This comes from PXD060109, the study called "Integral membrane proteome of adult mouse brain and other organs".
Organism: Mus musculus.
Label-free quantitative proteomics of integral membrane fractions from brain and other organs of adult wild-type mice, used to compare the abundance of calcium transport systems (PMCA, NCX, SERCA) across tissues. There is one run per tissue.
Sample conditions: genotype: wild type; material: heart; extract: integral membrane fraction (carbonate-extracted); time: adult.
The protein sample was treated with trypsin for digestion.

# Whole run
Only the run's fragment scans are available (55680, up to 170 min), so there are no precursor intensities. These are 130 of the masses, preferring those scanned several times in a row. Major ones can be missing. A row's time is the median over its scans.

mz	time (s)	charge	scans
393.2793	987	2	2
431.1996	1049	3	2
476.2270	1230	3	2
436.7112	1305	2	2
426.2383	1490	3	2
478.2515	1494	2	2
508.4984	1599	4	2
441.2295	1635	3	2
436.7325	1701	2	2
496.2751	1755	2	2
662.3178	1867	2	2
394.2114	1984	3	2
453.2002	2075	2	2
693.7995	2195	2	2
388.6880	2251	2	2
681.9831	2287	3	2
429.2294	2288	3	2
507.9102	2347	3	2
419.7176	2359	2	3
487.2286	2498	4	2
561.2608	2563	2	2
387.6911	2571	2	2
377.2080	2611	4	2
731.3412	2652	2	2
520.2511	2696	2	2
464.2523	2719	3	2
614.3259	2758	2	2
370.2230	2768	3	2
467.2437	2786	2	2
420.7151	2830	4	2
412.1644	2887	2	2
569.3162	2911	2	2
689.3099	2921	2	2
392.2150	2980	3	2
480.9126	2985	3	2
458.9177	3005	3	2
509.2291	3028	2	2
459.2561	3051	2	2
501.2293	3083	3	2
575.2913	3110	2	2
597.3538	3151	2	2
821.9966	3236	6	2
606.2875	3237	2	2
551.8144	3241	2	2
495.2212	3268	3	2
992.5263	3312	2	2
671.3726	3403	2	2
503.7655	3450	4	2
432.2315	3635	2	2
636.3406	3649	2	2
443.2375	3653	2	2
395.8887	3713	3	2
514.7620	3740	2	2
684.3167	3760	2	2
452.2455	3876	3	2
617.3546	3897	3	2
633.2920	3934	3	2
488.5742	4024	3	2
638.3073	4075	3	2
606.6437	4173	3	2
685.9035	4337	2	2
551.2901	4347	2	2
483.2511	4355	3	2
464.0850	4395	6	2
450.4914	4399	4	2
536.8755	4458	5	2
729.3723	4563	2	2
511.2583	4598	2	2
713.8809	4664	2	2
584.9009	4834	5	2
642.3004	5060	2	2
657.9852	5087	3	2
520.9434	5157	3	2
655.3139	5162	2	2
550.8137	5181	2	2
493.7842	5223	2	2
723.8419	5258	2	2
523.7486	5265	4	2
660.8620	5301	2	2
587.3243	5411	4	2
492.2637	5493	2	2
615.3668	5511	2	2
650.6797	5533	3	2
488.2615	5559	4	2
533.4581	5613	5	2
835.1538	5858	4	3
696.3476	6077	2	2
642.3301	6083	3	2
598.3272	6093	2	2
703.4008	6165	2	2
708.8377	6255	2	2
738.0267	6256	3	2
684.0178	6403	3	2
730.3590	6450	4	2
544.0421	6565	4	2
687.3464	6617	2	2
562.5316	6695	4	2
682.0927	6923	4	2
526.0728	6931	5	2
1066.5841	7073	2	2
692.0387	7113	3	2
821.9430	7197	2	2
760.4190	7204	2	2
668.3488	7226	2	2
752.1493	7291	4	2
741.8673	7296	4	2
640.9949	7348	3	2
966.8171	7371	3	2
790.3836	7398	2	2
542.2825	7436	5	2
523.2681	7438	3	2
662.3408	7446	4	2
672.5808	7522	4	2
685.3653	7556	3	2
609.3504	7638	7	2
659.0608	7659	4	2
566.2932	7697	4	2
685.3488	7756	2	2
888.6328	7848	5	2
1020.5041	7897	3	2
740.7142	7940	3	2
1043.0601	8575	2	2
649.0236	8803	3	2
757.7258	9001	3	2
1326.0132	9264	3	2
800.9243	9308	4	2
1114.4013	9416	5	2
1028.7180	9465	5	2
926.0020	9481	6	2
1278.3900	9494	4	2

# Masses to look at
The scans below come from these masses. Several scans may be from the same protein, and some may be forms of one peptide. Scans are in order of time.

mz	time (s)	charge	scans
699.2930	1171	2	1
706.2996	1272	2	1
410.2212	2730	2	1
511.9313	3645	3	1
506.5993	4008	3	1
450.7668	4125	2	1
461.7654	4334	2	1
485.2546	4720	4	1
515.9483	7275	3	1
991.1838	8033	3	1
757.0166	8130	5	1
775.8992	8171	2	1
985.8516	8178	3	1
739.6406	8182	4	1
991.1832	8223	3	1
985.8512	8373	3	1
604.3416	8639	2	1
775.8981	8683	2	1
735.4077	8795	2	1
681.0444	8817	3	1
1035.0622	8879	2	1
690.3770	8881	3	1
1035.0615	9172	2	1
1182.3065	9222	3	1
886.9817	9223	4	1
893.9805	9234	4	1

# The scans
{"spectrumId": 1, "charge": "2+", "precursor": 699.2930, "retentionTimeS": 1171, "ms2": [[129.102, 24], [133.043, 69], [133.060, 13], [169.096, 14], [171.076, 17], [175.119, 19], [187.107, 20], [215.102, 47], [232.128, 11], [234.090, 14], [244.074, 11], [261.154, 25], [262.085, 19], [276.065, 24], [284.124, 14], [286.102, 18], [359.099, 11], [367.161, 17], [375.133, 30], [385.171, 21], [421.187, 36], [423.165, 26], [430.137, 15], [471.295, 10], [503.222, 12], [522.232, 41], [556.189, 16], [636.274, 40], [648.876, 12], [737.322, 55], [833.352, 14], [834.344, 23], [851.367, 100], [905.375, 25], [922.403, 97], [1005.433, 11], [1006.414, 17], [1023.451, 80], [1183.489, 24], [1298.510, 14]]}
Peak assignments: {"y_2": 261.154, "y_3": 421.187, "y_4": 522.232, "y_5": 636.274, "y_6": 737.322, "y_7": 851.367, "y_8": 922.403, "y_9": 1023.451, "y_10": 1183.489, "y_11": 1298.510, "b_2": 215.102, "b_3": 375.133, "y_1-18": 129.102, "y_7-18": 833.352, "y_7-17": 834.344, "y_8-17": 905.375, "y_9-18": 1005.433, "y_9-18(2+)": 503.222, "a_2": 187.107, "internal-C[+57.0215]T-28": 234.090, "internal-C[+57.0215]T-18": 244.074, "internal-C[+57.0215]T": 262.085, "internal-DC[+57.0215]": 276.065, "imm. C(cam)": 133.043}
Top hit: VDC[+57.0215]TANTNTC[+57.0215]NK 99%
Source protein: Protein disulfide-isomerase A3 (Pdia3, P27773)

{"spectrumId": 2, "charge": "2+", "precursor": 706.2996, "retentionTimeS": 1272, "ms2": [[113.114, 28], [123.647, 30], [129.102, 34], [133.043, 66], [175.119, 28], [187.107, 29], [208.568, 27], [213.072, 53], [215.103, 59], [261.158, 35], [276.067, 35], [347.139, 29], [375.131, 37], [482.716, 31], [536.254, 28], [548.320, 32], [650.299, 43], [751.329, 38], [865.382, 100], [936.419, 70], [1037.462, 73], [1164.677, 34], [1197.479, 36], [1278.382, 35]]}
Relative to scan 1, the neutral mass is about 14.01 Da heavier. Recurring here: that scan's b_2, b_3 and y_2. Shifted by that mass: that scan's y_4 to 536.254, y_5 to 650.299, y_6 to 751.329, y_7 to 865.382, y_8 to 936.419.
Peak assignments: {"y_2": 261.158, "y_4": 536.254, "y_5": 650.299, "y_6": 751.329, "y_7": 865.382, "y_8": 936.419, "y_9": 1037.462, "y_10": 1197.479, "b_2": 215.103, "b_3": 375.131, "y_1-18": 129.102, "a_2": 187.107, "a_3": 347.139, "internal-DC[+57.0215]": 276.067, "imm. C(cam)": 133.043}
Top hit: VDC[+57.0215]TANTNTC[+71.0371]NK 70%
Source protein: Protein disulfide-isomerase A3 (Pdia3, P27773), if the peptide is right

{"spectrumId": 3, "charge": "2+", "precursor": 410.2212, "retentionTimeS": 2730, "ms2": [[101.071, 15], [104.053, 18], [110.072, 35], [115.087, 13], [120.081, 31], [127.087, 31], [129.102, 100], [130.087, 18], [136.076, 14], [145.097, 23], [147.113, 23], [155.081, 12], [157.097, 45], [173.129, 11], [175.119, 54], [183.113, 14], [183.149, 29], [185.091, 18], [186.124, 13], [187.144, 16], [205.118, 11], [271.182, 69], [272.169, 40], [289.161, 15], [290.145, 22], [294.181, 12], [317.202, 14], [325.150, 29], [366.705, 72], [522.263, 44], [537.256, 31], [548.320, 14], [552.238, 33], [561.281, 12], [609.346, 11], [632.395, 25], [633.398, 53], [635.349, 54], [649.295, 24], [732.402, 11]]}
Peak assignments: {"y_1": 147.113, "y_2": 294.181, "y_4": 522.263, "y_5": 635.349, "y_6": 732.402, "y_6(2+)": 366.705, "b_2": 185.091, "y_1-18": 129.102, "y_1-17": 130.087, "a_2": 157.097, "imm. F": 120.081}
Top hit: SPINNFK 85%
Source protein: Isoform 2 of Integrin beta-1 (Itgb1, P09055-2)

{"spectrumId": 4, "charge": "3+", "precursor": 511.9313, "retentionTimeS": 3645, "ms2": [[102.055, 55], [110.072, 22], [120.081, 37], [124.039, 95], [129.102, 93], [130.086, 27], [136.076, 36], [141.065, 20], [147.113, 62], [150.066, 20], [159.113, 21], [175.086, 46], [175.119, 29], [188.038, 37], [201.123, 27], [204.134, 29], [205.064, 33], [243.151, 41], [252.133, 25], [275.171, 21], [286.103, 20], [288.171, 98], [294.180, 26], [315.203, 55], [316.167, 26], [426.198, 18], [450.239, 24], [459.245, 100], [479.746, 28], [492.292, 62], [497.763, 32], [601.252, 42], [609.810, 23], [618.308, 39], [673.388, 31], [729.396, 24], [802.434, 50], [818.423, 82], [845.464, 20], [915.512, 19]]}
Peak assignments: {"y_1": 147.113, "y_3": 315.203, "y_6": 673.388, "y_7": 802.434, "y_8": 915.512, "y_11(2+)": 609.810, "b_2": 316.167, "y_1-18": 129.102, "y_1-17": 130.086, "y_2-17": 201.123, "b_5-18": 601.252, "a_1": 175.086, "a_2": 288.171, "imm. E": 102.055}
Top hit: W[+15.9949]LSSEIEETKPAK 75%
Source protein: NADH dehydrogenase [ubiquinone] 1 alpha subcomplex subunit 9, mitochondrial (Ndufa9, Q9DC69), if the peptide is right

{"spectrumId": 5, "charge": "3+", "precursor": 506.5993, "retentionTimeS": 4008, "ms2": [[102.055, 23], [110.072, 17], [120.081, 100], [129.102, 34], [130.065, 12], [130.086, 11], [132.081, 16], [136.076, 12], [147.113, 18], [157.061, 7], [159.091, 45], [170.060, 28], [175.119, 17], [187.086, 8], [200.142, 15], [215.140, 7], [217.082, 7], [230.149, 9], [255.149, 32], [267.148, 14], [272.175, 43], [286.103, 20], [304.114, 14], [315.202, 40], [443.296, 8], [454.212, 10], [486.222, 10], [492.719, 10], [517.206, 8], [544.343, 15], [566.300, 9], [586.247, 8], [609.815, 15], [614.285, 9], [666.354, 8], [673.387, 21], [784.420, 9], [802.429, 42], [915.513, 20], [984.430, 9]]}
Peak assignments: {"y_1": 147.113, "y_3": 315.202, "y_4": 443.296, "y_5": 544.343, "y_6": 673.387, "y_7": 802.429, "y_8": 915.513, "y_10(2+)": 566.300, "y_11(2+)": 609.815, "y_12(2+)": 666.354, "y_1-18": 129.102, "y_1-17": 130.086, "y_7-18": 784.420, "a_2": 272.175, "internal-SSE-18": 286.103, "internal-SSE": 304.114, "imm. E": 102.055, "imm. W": 159.091}
Top hit: WLSSEIEETKPAK 99%
Source protein: NADH dehydrogenase [ubiquinone] 1 alpha subcomplex subunit 9, mitochondrial (Ndufa9, Q9DC69)

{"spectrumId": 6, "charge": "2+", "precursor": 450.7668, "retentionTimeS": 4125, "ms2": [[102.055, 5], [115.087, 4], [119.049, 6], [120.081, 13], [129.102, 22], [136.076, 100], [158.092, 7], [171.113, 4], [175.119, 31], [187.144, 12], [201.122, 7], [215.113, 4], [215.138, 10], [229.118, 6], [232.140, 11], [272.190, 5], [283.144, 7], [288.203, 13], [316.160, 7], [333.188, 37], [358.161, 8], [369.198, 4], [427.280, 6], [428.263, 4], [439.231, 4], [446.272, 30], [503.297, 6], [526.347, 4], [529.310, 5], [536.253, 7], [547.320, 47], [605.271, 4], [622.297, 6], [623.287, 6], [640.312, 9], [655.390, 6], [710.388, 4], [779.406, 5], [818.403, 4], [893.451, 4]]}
Peak assignments: {"y_1": 175.119, "y_4(2+)": 272.190, "b_2": 229.118, "b_3": 358.161, "y_1-17": 158.092, "y_3-17": 427.280, "y_4-17": 526.347, "y_5-17": 655.390, "a_2": 201.122, "imm. E": 102.055}
Top hit: [+27.9949]-SIEVLRR 60% or S[+27.9949]IEVLRR 25%
The site of the modification is ambiguous.
Source protein: NADH dehydrogenase [ubiquinone] 1 alpha subcomplex subunit 9, mitochondrial (Ndufa9, Q9DC69) (or a close relative)

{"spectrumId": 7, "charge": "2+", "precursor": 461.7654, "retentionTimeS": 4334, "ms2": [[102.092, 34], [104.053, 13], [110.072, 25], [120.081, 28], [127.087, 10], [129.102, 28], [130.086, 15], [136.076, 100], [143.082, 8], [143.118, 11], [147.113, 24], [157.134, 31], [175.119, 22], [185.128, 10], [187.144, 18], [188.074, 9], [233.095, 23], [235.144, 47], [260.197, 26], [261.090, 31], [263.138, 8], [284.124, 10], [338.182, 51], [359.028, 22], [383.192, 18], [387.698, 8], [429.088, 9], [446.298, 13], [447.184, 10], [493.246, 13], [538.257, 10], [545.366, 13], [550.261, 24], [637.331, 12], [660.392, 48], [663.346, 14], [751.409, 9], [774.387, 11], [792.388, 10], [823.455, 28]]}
Peak assignments: {"y_1": 147.113, "y_2": 260.197, "y_4": 446.298, "y_5": 545.366, "y_6": 660.392, "y_7": 823.455, "b_2": 263.138, "y_1-18": 129.102, "y_1-17": 130.086, "a_2": 235.144, "imm. Y": 136.076}
Top hit: VYDVSVLK 99%
Source protein: Ly6g6f protein (Ly6g6f, B2RXM6)

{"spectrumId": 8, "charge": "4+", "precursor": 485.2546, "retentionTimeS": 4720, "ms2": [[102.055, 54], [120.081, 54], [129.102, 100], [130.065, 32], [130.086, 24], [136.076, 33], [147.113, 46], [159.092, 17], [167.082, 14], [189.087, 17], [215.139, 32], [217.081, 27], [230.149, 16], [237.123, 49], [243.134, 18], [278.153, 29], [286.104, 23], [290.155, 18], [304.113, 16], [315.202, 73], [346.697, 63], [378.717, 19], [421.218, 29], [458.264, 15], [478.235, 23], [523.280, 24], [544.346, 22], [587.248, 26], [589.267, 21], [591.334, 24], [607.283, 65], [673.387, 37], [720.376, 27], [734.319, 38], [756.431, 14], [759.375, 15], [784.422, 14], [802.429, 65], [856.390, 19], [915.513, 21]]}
Against scan 5, this peptide measures about 420.21 Da heavier. Shared peaks include scan 5's y_1, y_3, y_5, y_6, y_7 and y_8.
Peak assignments: {"y_1": 147.113, "y_3": 315.202, "y_5": 544.346, "y_6": 673.387, "y_7": 802.429, "y_8": 915.513, "y_8(2+)": 458.264, "b_3": 421.218, "b_5": 720.376, "y_1-18": 129.102, "y_1-17": 130.086, "y_7-18": 784.422, "a_2": 237.123, "internal-SSE-18": 286.104, "internal-SSE": 304.113, "imm. E": 102.055, "imm. Y": 136.076, "imm. W": 159.092}
Top hit: TYRWLSSEIEETKPAK 99%
Source protein: NADH dehydrogenase [ubiquinone] 1 alpha subcomplex subunit 9, mitochondrial (Ndufa9, Q9DC69)

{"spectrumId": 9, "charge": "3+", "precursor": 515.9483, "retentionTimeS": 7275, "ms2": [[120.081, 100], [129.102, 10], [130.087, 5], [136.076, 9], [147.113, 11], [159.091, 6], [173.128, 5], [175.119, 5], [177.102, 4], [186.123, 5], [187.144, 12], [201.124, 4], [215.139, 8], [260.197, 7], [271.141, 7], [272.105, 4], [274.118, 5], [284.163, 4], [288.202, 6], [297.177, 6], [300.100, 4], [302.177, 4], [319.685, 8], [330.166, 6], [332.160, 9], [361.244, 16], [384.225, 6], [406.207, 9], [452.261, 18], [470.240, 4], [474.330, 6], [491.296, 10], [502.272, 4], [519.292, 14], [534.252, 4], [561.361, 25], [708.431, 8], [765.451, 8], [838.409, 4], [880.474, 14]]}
Peak assignments: {"y_1": 147.113, "y_3": 406.207, "y_4": 519.292, "b_3": 271.141, "y_1-18": 129.102, "y_1-17": 130.087, "y_4-17": 502.272}
Top hit: QAAKT[+27.9949]EIEKLQMK 10% or QAAKTEIEK[+27.9949]LQMK 10% or QAAK[+27.9949]TEIEKLQMK 10% or [+27.9949]-QAAKTEIEKLQMK 5%
The site of the modification is ambiguous.
Source protein: Proteasome subunit alpha type-3 (Psma3, O70435), if the peptide is right

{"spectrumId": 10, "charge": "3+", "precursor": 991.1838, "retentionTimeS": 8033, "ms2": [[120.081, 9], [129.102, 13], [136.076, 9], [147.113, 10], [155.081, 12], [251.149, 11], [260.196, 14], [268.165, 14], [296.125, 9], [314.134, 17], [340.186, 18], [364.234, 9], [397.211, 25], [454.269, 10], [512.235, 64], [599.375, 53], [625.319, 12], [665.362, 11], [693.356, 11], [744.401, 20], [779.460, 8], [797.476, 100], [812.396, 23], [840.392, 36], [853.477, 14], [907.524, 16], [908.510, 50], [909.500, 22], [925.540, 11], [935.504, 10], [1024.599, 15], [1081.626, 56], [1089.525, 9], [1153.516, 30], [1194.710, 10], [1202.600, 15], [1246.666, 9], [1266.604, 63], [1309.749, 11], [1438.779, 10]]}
Peak assignments: {"y_1": 147.113, "y_2": 260.196, "y_5": 599.375, "y_7": 797.476, "y_8": 925.540, "y_9": 1024.599, "y_10": 1081.626, "y_11": 1194.710, "y_12": 1309.749, "y_13": 1438.779, "y_16(2+)": 853.477, "b_2": 251.149, "b_3": 364.234, "b_6": 693.356, "b_7": 840.392, "b_10": 1153.516, "b_11": 1266.604, "y_1-18": 129.102, "y_7-18": 779.460, "y_8-18": 907.524, "y_8-17": 908.510, "y_8-18(2+)": 454.269, "b_10-64": 1089.525, "b_11-64": 1202.600, "a_6": 665.362, "a_7": 812.396, "internal-PG": 155.081, "internal-LPG": 268.165, "internal-PTD-18": 296.125, "internal-PTD": 314.134, "internal-PLE": 340.186, "internal-PGLE": 397.211, "internal-PGLED": 512.235, "internal-PGLEDL": 625.319}
Top hit: IHIS[+27.9949]DVM[+15.9949]PTDLPGLEDLGVQPTPLELK 65% or IHISDVM[+15.9949]PT[+27.9949]DLPGLEDLGVQPTPLELK 20%
The site of the modification is ambiguous.
Source protein: NADH dehydrogenase [ubiquinone] 1 alpha subcomplex subunit 9, mitochondrial (Ndufa9, Q9DC69)

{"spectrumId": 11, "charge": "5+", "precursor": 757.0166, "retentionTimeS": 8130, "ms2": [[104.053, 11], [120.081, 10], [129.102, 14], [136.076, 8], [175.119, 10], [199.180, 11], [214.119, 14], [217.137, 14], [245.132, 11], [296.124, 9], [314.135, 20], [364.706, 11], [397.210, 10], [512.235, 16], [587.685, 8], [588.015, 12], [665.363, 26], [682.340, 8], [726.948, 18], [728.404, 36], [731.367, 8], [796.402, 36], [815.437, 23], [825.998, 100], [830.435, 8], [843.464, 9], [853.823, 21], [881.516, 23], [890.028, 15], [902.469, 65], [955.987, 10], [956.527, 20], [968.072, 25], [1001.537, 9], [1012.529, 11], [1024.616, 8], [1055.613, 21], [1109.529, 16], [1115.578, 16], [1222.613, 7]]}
Peak assignments: {"y_1": 175.119, "y_12(2+)": 726.948, "y_14(2+)": 825.998, "y_15(2+)": 890.028, "y_17(2+)": 968.072, "y_18(2+)": 1024.616, "y_23(3+)": 853.823, "b_6": 665.363, "b_7": 796.402, "b_10": 1109.529, "b_11": 1222.613, "y_15-17(2+)": 881.516, "internal-PTD-18": 296.124, "internal-PTD": 314.135, "internal-PGLE": 397.210, "internal-PGLED": 512.235, "imm. M": 104.053}
Top hit: IHISDVMPTDLPGLEDLGVQPTPLELKSIEVLRR 90%
Source protein: NADH dehydrogenase [ubiquinone] 1 alpha subcomplex subunit 9, mitochondrial (Ndufa9, Q9DC69)
Likely also present: ILGPLADYLVVNVSSPNTAGLR (3+), giving y_7 728.404, y_8 815.437, b_8 843.464, y_9 902.469, y_10 1001.537, b_10 1055.613, y_11 1115.578

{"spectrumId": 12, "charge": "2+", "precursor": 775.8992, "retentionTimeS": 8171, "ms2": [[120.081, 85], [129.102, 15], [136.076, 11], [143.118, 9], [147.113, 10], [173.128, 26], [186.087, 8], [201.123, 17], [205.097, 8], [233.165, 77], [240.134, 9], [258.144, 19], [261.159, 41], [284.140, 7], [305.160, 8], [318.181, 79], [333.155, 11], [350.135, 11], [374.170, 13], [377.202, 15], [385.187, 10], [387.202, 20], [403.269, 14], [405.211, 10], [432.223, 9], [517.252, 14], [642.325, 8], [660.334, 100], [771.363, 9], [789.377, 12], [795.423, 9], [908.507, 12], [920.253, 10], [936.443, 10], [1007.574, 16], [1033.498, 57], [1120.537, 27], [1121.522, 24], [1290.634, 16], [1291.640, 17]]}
Peak assignments: {"y_1": 147.113, "y_3": 377.202, "y_5": 660.334, "y_6": 789.377, "y_7": 936.443, "y_8": 1033.498, "y_8(2+)": 517.252, "y_9": 1120.537, "y_11": 1290.634, "b_2": 261.159, "b_3": 318.181, "y_1-18": 129.102, "y_2-18": 258.144, "y_5-18": 642.325, "y_6-18": 771.363, "a_2": 233.165, "internal-LS-28": 173.128, "internal-LS": 201.123, "internal-FG": 205.097, "internal-PW": 284.140, "internal-PFE": 374.170, "internal-PWT": 385.187, "internal-FGLS": 405.211, "imm. F": 120.081, "y_11 13C": 1291.640}
Top hit: LFGLSPFEPWTT[+27.9949]K 70% or LFGLSPFEPWT[+27.9949]TK 15%
The site of the modification is ambiguous.
Source protein: NADH dehydrogenase [ubiquinone] 1 alpha subcomplex subunit 9, mitochondrial (Ndufa9, Q9DC69)

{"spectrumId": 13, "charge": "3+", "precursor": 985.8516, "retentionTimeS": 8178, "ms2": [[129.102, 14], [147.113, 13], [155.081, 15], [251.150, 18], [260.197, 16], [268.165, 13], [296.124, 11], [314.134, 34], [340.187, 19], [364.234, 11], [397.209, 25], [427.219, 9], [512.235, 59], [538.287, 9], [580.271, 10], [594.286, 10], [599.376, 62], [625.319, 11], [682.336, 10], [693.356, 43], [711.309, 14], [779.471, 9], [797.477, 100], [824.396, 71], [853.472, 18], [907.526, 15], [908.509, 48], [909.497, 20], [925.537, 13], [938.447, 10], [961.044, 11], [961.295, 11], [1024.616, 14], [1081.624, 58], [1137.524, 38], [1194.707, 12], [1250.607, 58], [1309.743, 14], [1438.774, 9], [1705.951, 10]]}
Peak assignments: {"y_1": 147.113, "y_2": 260.197, "y_5": 599.376, "y_7": 797.477, "y_8": 925.537, "y_10": 1081.624, "y_11": 1194.707, "y_12": 1309.743, "y_13": 1438.774, "y_16": 1705.951, "y_16(2+)": 853.472, "b_2": 251.150, "b_3": 364.234, "b_5": 594.286, "b_6": 693.356, "b_7": 824.396, "b_10": 1137.524, "b_11": 1250.607, "y_1-18": 129.102, "y_7-18": 779.471, "y_8-18": 907.526, "y_8-17": 908.509, "internal-PG": 155.081, "internal-LPG": 268.165, "internal-PTD-18": 296.124, "internal-PTD": 314.134, "internal-PLE": 340.187, "internal-PGLE": 397.209, "internal-PTDL": 427.219, "internal-PGLED": 512.235, "internal-PTPLE": 538.287, "internal-PGLEDL": 625.319}
Top hit: IHIS[+27.9949]DVMPTDLPGLEDLGVQPTPLELK 85%
Source protein: NADH dehydrogenase [ubiquinone] 1 alpha subcomplex subunit 9, mitochondrial (Ndufa9, Q9DC69)

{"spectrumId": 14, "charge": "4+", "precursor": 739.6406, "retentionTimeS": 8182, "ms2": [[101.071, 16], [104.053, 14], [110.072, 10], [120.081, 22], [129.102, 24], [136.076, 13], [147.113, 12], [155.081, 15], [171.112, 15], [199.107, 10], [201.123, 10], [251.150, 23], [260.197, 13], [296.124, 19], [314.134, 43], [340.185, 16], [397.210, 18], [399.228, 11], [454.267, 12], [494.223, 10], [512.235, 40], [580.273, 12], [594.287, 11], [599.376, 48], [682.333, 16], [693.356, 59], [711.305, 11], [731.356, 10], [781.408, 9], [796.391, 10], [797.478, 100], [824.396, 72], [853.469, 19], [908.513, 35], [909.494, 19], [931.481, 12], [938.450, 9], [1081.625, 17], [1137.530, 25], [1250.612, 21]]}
Peak assignments: {"y_1": 147.113, "y_2": 260.197, "y_5": 599.376, "y_7": 797.478, "y_10": 1081.625, "y_16(2+)": 853.469, "b_2": 251.150, "b_5": 594.287, "b_6": 693.356, "b_7": 824.396, "b_10": 1137.530, "b_11": 1250.612, "y_1-18": 129.102, "y_8-17": 908.513, "y_8-18(2+)": 454.267, "internal-PG": 155.081, "internal-GL": 171.112, "internal-PT": 199.107, "internal-PTD-18": 296.124, "internal-PTD": 314.134, "internal-PLE": 340.185, "internal-PGLE": 397.210, "internal-PGLED": 512.235, "imm. Q": 101.071, "imm. M": 104.053, "imm. H": 110.072}
Top hit: IHIS[+27.9949]DVMPTDLPGLEDLGVQPTPLELK 35%
Source protein: NADH dehydrogenase [ubiquinone] 1 alpha subcomplex subunit 9, mitochondrial (Ndufa9, Q9DC69), if the peptide is right

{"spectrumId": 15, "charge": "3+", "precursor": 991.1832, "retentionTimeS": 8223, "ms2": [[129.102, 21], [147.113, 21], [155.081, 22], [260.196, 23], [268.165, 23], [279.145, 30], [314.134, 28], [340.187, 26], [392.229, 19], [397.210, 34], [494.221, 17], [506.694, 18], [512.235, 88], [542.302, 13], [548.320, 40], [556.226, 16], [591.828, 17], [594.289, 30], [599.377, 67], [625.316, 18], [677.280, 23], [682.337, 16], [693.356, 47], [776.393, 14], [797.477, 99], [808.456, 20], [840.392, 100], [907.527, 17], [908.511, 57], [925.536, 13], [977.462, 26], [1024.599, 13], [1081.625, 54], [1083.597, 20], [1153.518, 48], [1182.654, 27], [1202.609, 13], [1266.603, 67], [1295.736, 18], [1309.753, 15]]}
Against scan 13, the neutral mass is about 15.99 Da heavier. Recurring here: scan 13's b_5, b_6, y_1, y_2, y_5, y_7, y_8 and y_10. Shifted by that mass: that scan's b_7 to 840.392, b_10 to 1153.518, b_11 to 1266.603.
Peak assignments: {"y_1": 147.113, "y_2": 260.196, "y_5": 599.377, "y_7": 797.477, "y_8": 925.536, "y_9": 1024.599, "y_10": 1081.625, "b_2": 279.145, "b_3": 392.229, "b_5": 594.289, "b_6": 693.356, "b_7": 840.392, "b_10": 1153.518, "b_11": 1266.603, "b_12(2+)": 682.337, "y_1-18": 129.102, "y_8-18": 907.527, "y_8-17": 908.511, "b_7-64": 776.393, "b_11-64": 1202.609, "internal-PG": 155.081, "internal-LPG": 268.165, "internal-PTD": 314.134, "internal-PLE": 340.187, "internal-PGLE": 397.210, "internal-PGLED": 512.235, "internal-PGLEDL": 625.316}
Top hit: [+27.9949]-IHISDVM[+15.9949]PTDLPGLEDLGVQPTPLELK 85%
Source protein: NADH dehydrogenase [ubiquinone] 1 alpha subcomplex subunit 9, mitochondrial (Ndufa9, Q9DC69)

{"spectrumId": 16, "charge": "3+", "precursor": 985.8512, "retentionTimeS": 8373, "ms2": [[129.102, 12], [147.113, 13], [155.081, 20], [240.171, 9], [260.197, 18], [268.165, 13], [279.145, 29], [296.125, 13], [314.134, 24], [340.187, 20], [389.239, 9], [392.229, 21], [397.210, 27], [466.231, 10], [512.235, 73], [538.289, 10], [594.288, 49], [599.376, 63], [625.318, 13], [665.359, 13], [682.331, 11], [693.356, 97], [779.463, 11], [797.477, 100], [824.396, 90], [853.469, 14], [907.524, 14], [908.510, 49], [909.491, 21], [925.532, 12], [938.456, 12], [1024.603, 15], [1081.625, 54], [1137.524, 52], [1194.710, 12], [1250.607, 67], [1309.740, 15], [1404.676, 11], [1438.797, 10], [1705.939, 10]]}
The same precursor as scan 13, but 3 min later. A modification may sit on another residue here, which would move the fragments between the two sites. Recurring here: that scan's y_5, y_7, y_8, y_10, y_11, y_12, y_16 and y_16(2+).
Peak assignments: {"y_1": 147.113, "y_2": 260.197, "y_3": 389.239, "y_5": 599.376, "y_7": 797.477, "y_8": 925.532, "y_9": 1024.603, "y_10": 1081.625, "y_11": 1194.710, "y_12": 1309.740, "y_16": 1705.939, "y_16(2+)": 853.469, "b_2": 279.145, "b_3": 392.229, "b_5": 594.288, "b_6": 693.356, "b_7": 824.396, "b_10": 1137.524, "b_11": 1250.607, "b_13": 1404.676, "y_1-18": 129.102, "y_7-18": 779.463, "y_8-18": 907.524, "y_8-17": 908.510, "a_6": 665.359, "internal-PG": 155.081, "internal-LPG": 268.165, "internal-PTD-18": 296.125, "internal-PTD": 314.134, "internal-PLE": 340.187, "internal-PGLE": 397.210, "internal-PGLED": 512.235, "internal-PTPLE": 538.289, "internal-PGLEDL": 625.318}
Top hit: [+27.9949]-IHISDVMPTDLPGLEDLGVQPTPLELK 90%
Source protein: NADH dehydrogenase [ubiquinone] 1 alpha subcomplex subunit 9, mitochondrial (Ndufa9, Q9DC69)

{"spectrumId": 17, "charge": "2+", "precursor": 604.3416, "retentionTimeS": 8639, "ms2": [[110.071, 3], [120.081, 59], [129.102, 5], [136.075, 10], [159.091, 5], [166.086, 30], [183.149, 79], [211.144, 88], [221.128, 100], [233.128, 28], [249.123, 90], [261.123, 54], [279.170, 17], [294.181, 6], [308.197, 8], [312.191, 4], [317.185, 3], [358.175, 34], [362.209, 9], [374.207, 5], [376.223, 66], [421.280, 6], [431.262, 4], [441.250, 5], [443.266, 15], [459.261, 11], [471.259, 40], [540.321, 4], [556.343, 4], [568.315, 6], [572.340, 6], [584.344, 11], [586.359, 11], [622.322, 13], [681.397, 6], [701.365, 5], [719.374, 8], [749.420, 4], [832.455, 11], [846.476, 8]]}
Peak assignments: {"y_1": 166.086, "y_2": 279.170, "y_3": 376.223, "y_5": 586.359, "y_6": 749.420, "y_7": 846.476, "b_2": 249.123, "b_3": 362.209, "b_4": 459.261, "b_5": 622.322, "b_6": 719.374, "b_7": 832.455, "b_4-18": 441.250, "b_6-18": 701.365, "a_2": 221.128, "a_4": 431.262, "internal-IP-28": 183.149, "internal-IP": 211.144, "internal-PY-28": 233.128, "internal-PY": 261.123, "internal-PLP": 308.197, "internal-PYP": 358.175, "internal-IPY": 374.207, "internal-PLPL": 421.280, "internal-IPYP": 471.259, "internal-PYPLP": 568.315, "internal-PYPLPL": 681.397, "imm. F": 120.081, "imm. Y": 136.075}
Top hit: TFIPYPLPLF 99%
Source protein: NADH dehydrogenase [ubiquinone] 1 alpha subcomplex subunit 9, mitochondrial (Ndufa9, Q9DC69)

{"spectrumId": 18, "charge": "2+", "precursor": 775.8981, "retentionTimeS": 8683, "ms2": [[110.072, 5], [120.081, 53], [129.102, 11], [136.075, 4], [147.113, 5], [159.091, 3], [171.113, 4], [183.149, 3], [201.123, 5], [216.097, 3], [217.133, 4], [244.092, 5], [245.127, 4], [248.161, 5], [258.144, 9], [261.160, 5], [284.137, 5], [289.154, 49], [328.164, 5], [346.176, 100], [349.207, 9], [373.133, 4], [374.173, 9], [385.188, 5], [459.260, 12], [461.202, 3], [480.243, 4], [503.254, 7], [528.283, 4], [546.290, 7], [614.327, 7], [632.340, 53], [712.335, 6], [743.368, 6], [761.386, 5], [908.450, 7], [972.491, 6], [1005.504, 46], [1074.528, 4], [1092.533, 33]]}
Peak assignments: {"y_1": 147.113, "y_2": 248.161, "y_3": 349.207, "y_5": 632.340, "y_6": 761.386, "y_7": 908.450, "y_8": 1005.504, "y_8(2+)": 503.254, "y_9": 1092.533, "b_2": 289.154, "b_3": 346.176, "b_4": 459.260, "b_5": 546.290, "y_1-18": 129.102, "y_5-18": 614.327, "y_6-18": 743.368, "y_9-18": 1074.528, "b_3-18": 328.164, "b_5-18": 528.283, "a_2": 261.160, "internal-GL": 171.113, "internal-LS": 201.123, "internal-PF-28": 217.133, "internal-PF": 245.127, "internal-GLS": 258.144, "internal-PW": 284.137, "internal-PFE": 374.173, "internal-PWT": 385.188, "internal-SPFE": 461.202, "imm. F": 120.081, "imm. W": 159.091}
Top hit: [+27.9949]-LFGLSPFEPWTTK 90%
Source protein: NADH dehydrogenase [ubiquinone] 1 alpha subcomplex subunit 9, mitochondrial (Ndufa9, Q9DC69)

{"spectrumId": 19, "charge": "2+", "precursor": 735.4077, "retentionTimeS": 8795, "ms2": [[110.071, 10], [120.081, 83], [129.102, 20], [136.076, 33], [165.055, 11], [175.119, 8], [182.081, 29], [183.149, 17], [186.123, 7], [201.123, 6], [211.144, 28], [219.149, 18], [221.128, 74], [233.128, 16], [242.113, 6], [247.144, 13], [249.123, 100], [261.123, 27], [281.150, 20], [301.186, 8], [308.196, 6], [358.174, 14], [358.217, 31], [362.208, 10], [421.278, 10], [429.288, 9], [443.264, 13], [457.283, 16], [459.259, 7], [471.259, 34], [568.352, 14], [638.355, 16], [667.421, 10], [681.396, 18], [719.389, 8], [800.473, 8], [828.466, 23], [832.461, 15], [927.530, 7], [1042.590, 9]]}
Relative to scan 17, this peptide measures about 262.13 Da heavier. The peaks in common include scan 17's b_2, b_3, b_4 and b_7. Shifted by that mass: scan 17's y_3 to 638.355 (y_5 here).
Peak assignments: {"y_1": 182.081, "y_2": 281.150, "y_5": 638.355, "b_2": 249.123, "b_3": 362.208, "b_4": 459.259, "b_7": 832.461, "b_9": 1042.590, "a_2": 221.128, "internal-IP-28": 183.149, "internal-IP": 211.144, "internal-FV-28": 219.149, "internal-PY-28": 233.128, "internal-FV": 247.144, "internal-PY": 261.123, "internal-PLP": 308.196, "internal-PYP": 358.174, "internal-PLPL": 421.278, "internal-PLFV": 457.283, "internal-IPYP": 471.259, "internal-PLPLF": 568.352, "internal-PLPLFV": 667.421, "internal-PYPLPL": 681.396, "imm. F": 120.081, "imm. Y": 136.076}
Top hit: TFIPYPLPLFVY 99%
Source protein: NADH dehydrogenase [ubiquinone] 1 alpha subcomplex subunit 9, mitochondrial (Ndufa9, Q9DC69)

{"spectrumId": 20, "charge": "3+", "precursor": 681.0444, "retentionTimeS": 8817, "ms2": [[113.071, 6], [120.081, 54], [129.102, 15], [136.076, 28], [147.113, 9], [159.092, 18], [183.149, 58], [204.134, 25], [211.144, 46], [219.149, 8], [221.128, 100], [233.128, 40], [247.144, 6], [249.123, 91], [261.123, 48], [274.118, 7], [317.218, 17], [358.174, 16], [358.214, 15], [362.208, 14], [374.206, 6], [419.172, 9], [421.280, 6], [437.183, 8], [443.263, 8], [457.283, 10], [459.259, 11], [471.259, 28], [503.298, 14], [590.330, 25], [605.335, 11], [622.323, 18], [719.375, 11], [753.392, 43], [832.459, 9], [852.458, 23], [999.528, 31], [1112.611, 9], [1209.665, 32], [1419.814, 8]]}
Against scan 19, the neutral mass is about 571.31 Da heavier. Recurring here: that scan's b_2, b_3, b_4 and b_7. Shifted by that mass: scan 19's y_1 to 753.392 (y_6 here), y_2 to 852.458 (y_7 here), y_5 to 1209.665 (y_10 here).
Peak assignments: {"y_1": 147.113, "y_2": 204.134, "y_3": 317.218, "y_4": 503.298, "y_5": 590.330, "y_6": 753.392, "y_7": 852.458, "y_8": 999.528, "y_9": 1112.611, "y_10": 1209.665, "y_10(2+)": 605.335, "y_12": 1419.814, "b_2": 249.123, "b_3": 362.208, "b_4": 459.259, "b_5": 622.323, "b_6": 719.375, "b_7": 832.459, "y_1-18": 129.102, "a_2": 221.128, "internal-IP-28": 183.149, "internal-IP": 211.144, "internal-FV-28": 219.149, "internal-PY-28": 233.128, "internal-FV": 247.144, "internal-PY": 261.123, "internal-SW": 274.118, "internal-PYP": 358.174, "internal-FIP": 358.214, "internal-IPY": 374.206, "internal-YSW-18": 419.172, "internal-PLPL": 421.280, "internal-YSW": 437.183, "internal-PLFV": 457.283, "internal-IPYP": 471.259, "imm. F": 120.081, "imm. Y": 136.076, "imm. W": 159.092}
Top hit: TFIPYPLPLFVYSWIGK 99%
Source protein: NADH dehydrogenase [ubiquinone] 1 alpha subcomplex subunit 9, mitochondrial (Ndufa9, Q9DC69)

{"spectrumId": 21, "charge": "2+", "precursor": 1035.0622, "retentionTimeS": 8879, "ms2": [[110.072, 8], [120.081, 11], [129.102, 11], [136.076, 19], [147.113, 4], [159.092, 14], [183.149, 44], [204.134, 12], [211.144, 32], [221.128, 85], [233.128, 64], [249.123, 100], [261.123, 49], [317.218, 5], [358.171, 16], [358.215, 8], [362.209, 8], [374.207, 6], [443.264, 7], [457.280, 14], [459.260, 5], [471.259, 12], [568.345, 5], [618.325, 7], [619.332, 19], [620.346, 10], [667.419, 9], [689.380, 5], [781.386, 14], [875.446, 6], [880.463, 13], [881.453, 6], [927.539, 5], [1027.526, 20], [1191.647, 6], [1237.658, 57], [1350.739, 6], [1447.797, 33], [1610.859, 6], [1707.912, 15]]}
Against scan 20, this peptide measures about 28.00 Da heavier. Recurring here: scan 20's b_2, b_3, b_4, y_1, y_2 and y_3. Moved by the same mass: scan 20's y_5 to 618.325, y_6 to 781.386, y_7 to 880.463, y_8 to 1027.526, y_10 to 1237.658.
Peak assignments: {"y_1": 147.113, "y_2": 204.134, "y_3": 317.218, "y_5": 618.325, "y_6": 781.386, "y_7": 880.463, "y_8": 1027.526, "y_10": 1237.658, "y_10(2+)": 619.332, "y_11": 1350.739, "y_12": 1447.797, "y_13": 1610.859, "y_14": 1707.912, "b_2": 249.123, "b_3": 362.209, "b_4": 459.260, "y_1-18": 129.102, "a_2": 221.128, "internal-IP-28": 183.149, "internal-IP": 211.144, "internal-PY-28": 233.128, "internal-PY": 261.123, "internal-FIP": 358.215, "internal-IPY": 374.207, "internal-PLFV": 457.280, "internal-IPYP": 471.259, "internal-PLPLF": 568.345, "internal-PLFVY": 620.346, "internal-PLPLFV": 667.419, "imm. F": 120.081, "imm. Y": 136.076, "imm. W": 159.092}
Top hit: TFIPYPLPLFVYS[+27.9949]WIGK 90%
Source protein: NADH dehydrogenase [ubiquinone] 1 alpha subcomplex subunit 9, mitochondrial (Ndufa9, Q9DC69)

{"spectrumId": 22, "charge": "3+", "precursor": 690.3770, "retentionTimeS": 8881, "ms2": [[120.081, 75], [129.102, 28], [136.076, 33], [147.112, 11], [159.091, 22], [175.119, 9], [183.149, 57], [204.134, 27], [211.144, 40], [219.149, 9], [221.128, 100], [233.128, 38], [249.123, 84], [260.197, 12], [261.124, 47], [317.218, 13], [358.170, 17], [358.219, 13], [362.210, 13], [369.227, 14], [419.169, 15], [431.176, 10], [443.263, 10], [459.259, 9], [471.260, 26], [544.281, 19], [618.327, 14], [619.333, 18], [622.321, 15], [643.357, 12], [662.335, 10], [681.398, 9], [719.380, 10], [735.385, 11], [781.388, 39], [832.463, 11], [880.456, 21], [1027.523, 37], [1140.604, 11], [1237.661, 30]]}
Same neutral mass as scan 21, at another charge and at about the same time. Shared peaks include that scan's y_2, y_3, y_5, y_6, y_7, y_8, y_10 and y_10(2+).
Peak assignments: {"y_1": 147.112, "y_2": 204.134, "y_3": 317.218, "y_5": 618.327, "y_6": 781.388, "y_7": 880.456, "y_8": 1027.523, "y_9": 1140.604, "y_10": 1237.661, "y_10(2+)": 619.333, "b_2": 249.123, "b_3": 362.210, "b_4": 459.259, "b_5": 622.321, "b_6": 719.380, "b_7": 832.463, "y_1-18": 129.102, "a_2": 221.128, "internal-IP-28": 183.149, "internal-IP": 211.144, "internal-PY-28": 233.128, "internal-PY": 261.124, "internal-IPYP": 471.260, "internal-PYPLPL": 681.398, "imm. F": 120.081, "imm. Y": 136.076, "imm. W": 159.091}
Top hit: TFIPYPLPLFVYS[+27.9949]WIGK 90%
Source protein: NADH dehydrogenase [ubiquinone] 1 alpha subcomplex subunit 9, mitochondrial (Ndufa9, Q9DC69)

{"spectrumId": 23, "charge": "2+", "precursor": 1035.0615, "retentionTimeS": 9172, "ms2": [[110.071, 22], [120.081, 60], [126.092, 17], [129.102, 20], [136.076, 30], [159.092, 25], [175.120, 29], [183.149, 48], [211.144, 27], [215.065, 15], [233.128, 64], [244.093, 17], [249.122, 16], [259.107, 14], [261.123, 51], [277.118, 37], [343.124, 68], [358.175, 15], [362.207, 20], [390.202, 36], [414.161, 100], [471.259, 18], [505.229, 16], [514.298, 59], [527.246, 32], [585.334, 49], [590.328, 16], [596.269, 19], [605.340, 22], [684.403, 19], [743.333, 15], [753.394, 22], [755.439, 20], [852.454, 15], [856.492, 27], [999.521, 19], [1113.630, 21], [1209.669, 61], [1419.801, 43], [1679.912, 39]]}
Against scan 20, this peptide measures about 28.00 Da heavier. Shared peaks include scan 20's y_5, y_6, y_7, y_8, y_10, y_10(2+) and y_12. Shifted by that mass: that scan's b_2 to 277.118, b_3 to 390.202.
Peak assignments: {"y_5": 590.328, "y_6": 753.394, "y_7": 852.454, "y_8": 999.521, "y_10": 1209.669, "y_10(2+)": 605.340, "y_12": 1419.801, "y_14": 1679.912, "b_2": 277.118, "b_3": 390.202, "y_1-18": 129.102, "b_2-18": 259.107, "a_2": 249.122, "a_3": 362.207, "internal-PYP": 358.175, "internal-IPYP": 471.259, "imm. F": 120.081, "imm. Y": 136.076, "imm. W": 159.092}
Top hit: [+27.9949]-TFIPYPLPLFVYSWIGK 75% or T[+27.9949]FIPYPLPLFVYSWIGK 15%
The site of the modification is ambiguous.
Source protein: NADH dehydrogenase [ubiquinone] 1 alpha subcomplex subunit 9, mitochondrial (Ndufa9, Q9DC69)

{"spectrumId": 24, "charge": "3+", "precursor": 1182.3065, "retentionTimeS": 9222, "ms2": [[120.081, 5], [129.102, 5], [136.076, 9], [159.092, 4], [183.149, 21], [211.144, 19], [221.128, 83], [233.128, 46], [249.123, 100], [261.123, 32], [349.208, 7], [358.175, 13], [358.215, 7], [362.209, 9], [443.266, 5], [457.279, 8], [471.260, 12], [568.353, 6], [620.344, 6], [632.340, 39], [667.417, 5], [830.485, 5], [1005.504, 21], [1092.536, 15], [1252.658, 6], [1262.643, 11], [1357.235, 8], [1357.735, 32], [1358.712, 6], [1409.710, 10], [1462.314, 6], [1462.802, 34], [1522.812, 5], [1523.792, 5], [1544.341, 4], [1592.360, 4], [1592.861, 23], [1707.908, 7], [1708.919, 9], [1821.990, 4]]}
Against scan 20, the neutral mass is about 1503.79 Da heavier. Recurring here: scan 20's b_2 and b_3. Shifted by that mass, divided by the ion's charge: that scan's y_2 to 1707.908 (y_15 here), y_10(2+) to 1357.235 (y_23(2+) here).
Peak assignments: {"y_3": 349.208, "y_5": 632.340, "y_8": 1005.504, "y_9": 1092.536, "y_11": 1262.643, "y_12": 1409.710, "y_13": 1522.812, "y_15": 1707.908, "y_23(2+)": 1357.235, "y_27(2+)": 1592.360, "b_2": 249.123, "b_3": 362.209, "y_1-18": 129.102, "a_2": 221.128, "internal-IP-28": 183.149, "internal-IP": 211.144, "internal-PY-28": 233.128, "internal-PY": 261.123, "internal-PYP": 358.175, "internal-FIP": 358.215, "internal-PLFV": 457.279, "internal-IPYP": 471.260, "internal-PLPLF": 568.353, "internal-PLFVY": 620.344, "internal-PLPLFV": 667.417, "imm. F": 120.081, "imm. Y": 136.076, "imm. W": 159.092, "y_15 13C": 1708.919}
Top hit: TFIPYPLPLFVYSWIGKLFGLSPFEPWTTK 90%
Source protein: NADH dehydrogenase [ubiquinone] 1 alpha subcomplex subunit 9, mitochondrial (Ndufa9, Q9DC69)

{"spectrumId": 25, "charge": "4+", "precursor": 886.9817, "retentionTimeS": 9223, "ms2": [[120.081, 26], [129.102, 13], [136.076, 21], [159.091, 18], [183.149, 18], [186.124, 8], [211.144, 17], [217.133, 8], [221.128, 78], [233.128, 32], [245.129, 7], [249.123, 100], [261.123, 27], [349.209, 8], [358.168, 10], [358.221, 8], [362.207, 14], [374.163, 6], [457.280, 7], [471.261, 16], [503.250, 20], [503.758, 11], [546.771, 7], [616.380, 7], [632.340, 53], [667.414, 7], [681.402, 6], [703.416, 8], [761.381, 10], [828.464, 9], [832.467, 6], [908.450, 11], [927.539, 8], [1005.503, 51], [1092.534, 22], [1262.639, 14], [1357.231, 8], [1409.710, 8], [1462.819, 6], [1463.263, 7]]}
The same neutral mass as scan 24, in a different charge state and at about the same time. Recurring here: scan 24's b_3, y_3, y_5, y_8, y_9, y_11, y_12 and y_23(2+).
Peak assignments: {"y_3": 349.209, "y_5": 632.340, "y_6": 761.381, "y_7": 908.450, "y_8": 1005.503, "y_8(2+)": 503.250, "y_9": 1092.534, "y_9(2+)": 546.771, "y_11": 1262.639, "y_12": 1409.710, "y_23(2+)": 1357.231, "b_2": 249.123, "b_3": 362.207, "b_7": 832.467, "y_1-18": 129.102, "a_2": 221.128, "internal-IP-28": 183.149, "internal-GK": 186.124, "internal-IP": 211.144, "internal-PF-28": 217.133, "internal-PY-28": 233.128, "internal-PF": 245.129, "internal-PY": 261.123, "internal-PLFV": 457.280, "internal-IPYP": 471.261, "internal-PLPLFV": 667.414, "imm. F": 120.081, "imm. Y": 136.076, "imm. W": 159.091}
Top hit: TFIPYPLPLFVYSWIGKLFGLSPFEPWTTK 90%
Source protein: NADH dehydrogenase [ubiquinone] 1 alpha subcomplex subunit 9, mitochondrial (Ndufa9, Q9DC69)

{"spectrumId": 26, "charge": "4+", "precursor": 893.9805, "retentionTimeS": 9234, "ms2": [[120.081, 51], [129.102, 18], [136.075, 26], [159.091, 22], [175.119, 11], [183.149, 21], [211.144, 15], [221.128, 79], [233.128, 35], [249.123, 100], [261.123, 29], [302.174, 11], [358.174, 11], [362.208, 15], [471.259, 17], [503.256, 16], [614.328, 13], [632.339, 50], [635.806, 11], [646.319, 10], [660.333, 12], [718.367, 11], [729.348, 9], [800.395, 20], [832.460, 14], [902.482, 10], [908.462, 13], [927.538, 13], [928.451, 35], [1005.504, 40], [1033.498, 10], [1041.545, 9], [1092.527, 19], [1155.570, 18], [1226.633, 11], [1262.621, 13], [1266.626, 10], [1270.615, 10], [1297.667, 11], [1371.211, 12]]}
Peak assignments: {"y_5": 632.339, "y_8": 1005.504, "y_8(2+)": 503.256, "y_9": 1092.527, "y_23(2+)": 1371.211, "b_2": 249.123, "b_3": 362.208, "b_7": 832.460, "y_1-18": 129.102, "y_5-18": 614.328, "y_16-17(2+)": 902.482, "a_2": 221.128, "internal-IP-28": 183.149, "internal-IP": 211.144, "internal-PY-28": 233.128, "internal-PY": 261.123, "internal-PYP": 358.174, "internal-IPYP": 471.259, "imm. F": 120.081, "imm. Y": 136.075, "imm. W": 159.091}
Top hit: TFIPYPLPLFVYS[+27.9949]WIGKLFGLSPFEPWTTK 30% or TFIPYPLPLFVYSWIGK[+27.9949]LFGLSPFEPWTTK 5%
The site of the modification is ambiguous.
Source protein: NADH dehydrogenase [ubiquinone] 1 alpha subcomplex subunit 9, mitochondrial (Ndufa9, Q9DC69), if the peptide is right

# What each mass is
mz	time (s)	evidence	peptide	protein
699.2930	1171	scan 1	VDC[+57.0215]TANTNTC[+57.0215]NK	Pdia3
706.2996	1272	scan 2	VDC[+57.0215]TANTNTC[+71.0371]NK (uncertain)	Pdia3, if the peptide is right
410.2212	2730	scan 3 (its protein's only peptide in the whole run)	SPINNFK	Itgb1 (rests on one peptide)
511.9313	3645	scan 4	W[+15.9949]LSSEIEETKPAK (uncertain)	Ndufa9, if the peptide is right
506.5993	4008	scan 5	WLSSEIEETKPAK	Ndufa9
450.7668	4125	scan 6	[+27.9949]-SIEVLRR (site uncertain)	Ndufa9 (or a close relative)
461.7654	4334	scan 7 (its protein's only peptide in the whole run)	VYDVSVLK	Ly6g6f (rests on one peptide)
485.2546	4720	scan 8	TYRWLSSEIEETKPAK	Ndufa9
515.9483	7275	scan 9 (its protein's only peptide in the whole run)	QAAKT[+27.9949]EIEKLQMK (only a guess)	Psma3, if the peptide is right (rests on one peptide)
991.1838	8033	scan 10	IHIS[+27.9949]DVM[+15.9949]PTDLPGLEDLGVQPTPLELK (site uncertain)	Ndufa9
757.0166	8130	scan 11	IHISDVMPTDLPGLEDLGVQPTPLELKSIEVLRR	Ndufa9
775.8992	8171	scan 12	LFGLSPFEPWTT[+27.9949]K (site uncertain)	Ndufa9
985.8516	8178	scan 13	IHIS[+27.9949]DVMPTDLPGLEDLGVQPTPLELK	Ndufa9
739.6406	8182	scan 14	IHIS[+27.9949]DVMPTDLPGLEDLGVQPTPLELK (only a guess)	Ndufa9, if the peptide is right
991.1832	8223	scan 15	[+27.9949]-IHISDVM[+15.9949]PTDLPGLEDLGVQPTPLELK	Ndufa9
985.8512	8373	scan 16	[+27.9949]-IHISDVMPTDLPGLEDLGVQPTPLELK	Ndufa9
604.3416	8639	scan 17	TFIPYPLPLF	Ndufa9
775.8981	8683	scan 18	[+27.9949]-LFGLSPFEPWTTK	Ndufa9
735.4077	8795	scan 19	TFIPYPLPLFVY	Ndufa9
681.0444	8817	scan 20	TFIPYPLPLFVYSWIGK	Ndufa9
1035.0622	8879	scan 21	TFIPYPLPLFVYS[+27.9949]WIGK	Ndufa9
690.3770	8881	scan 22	TFIPYPLPLFVYS[+27.9949]WIGK	Ndufa9
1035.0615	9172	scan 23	[+27.9949]-TFIPYPLPLFVYSWIGK (site uncertain)	Ndufa9
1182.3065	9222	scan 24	TFIPYPLPLFVYSWIGKLFGLSPFEPWTTK	Ndufa9
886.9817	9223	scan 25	TFIPYPLPLFVYSWIGKLFGLSPFEPWTTK	Ndufa9
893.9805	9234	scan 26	TFIPYPLPLFVYS[+27.9949]WIGKLFGLSPFEPWTTK (only a guess)	Ndufa9, if the peptide is right

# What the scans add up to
- Scans 5, 6, 8, 10, 11, 12, 13, 15, 16, 17, 18, 19, 20, 21, 22, 23, 24 and 25: 10 peptides of NADH dehydrogenase [ubiquinone] 1 alpha subcomplex subunit 9, mitochondrial (Ndufa9, Q9DC69). These scans cover residues 287-316, 322-355 and 358-373 of its 377 residues. 1 of the peptides could also come from a close relative. Scans 4, 14 and 26 may belong here too.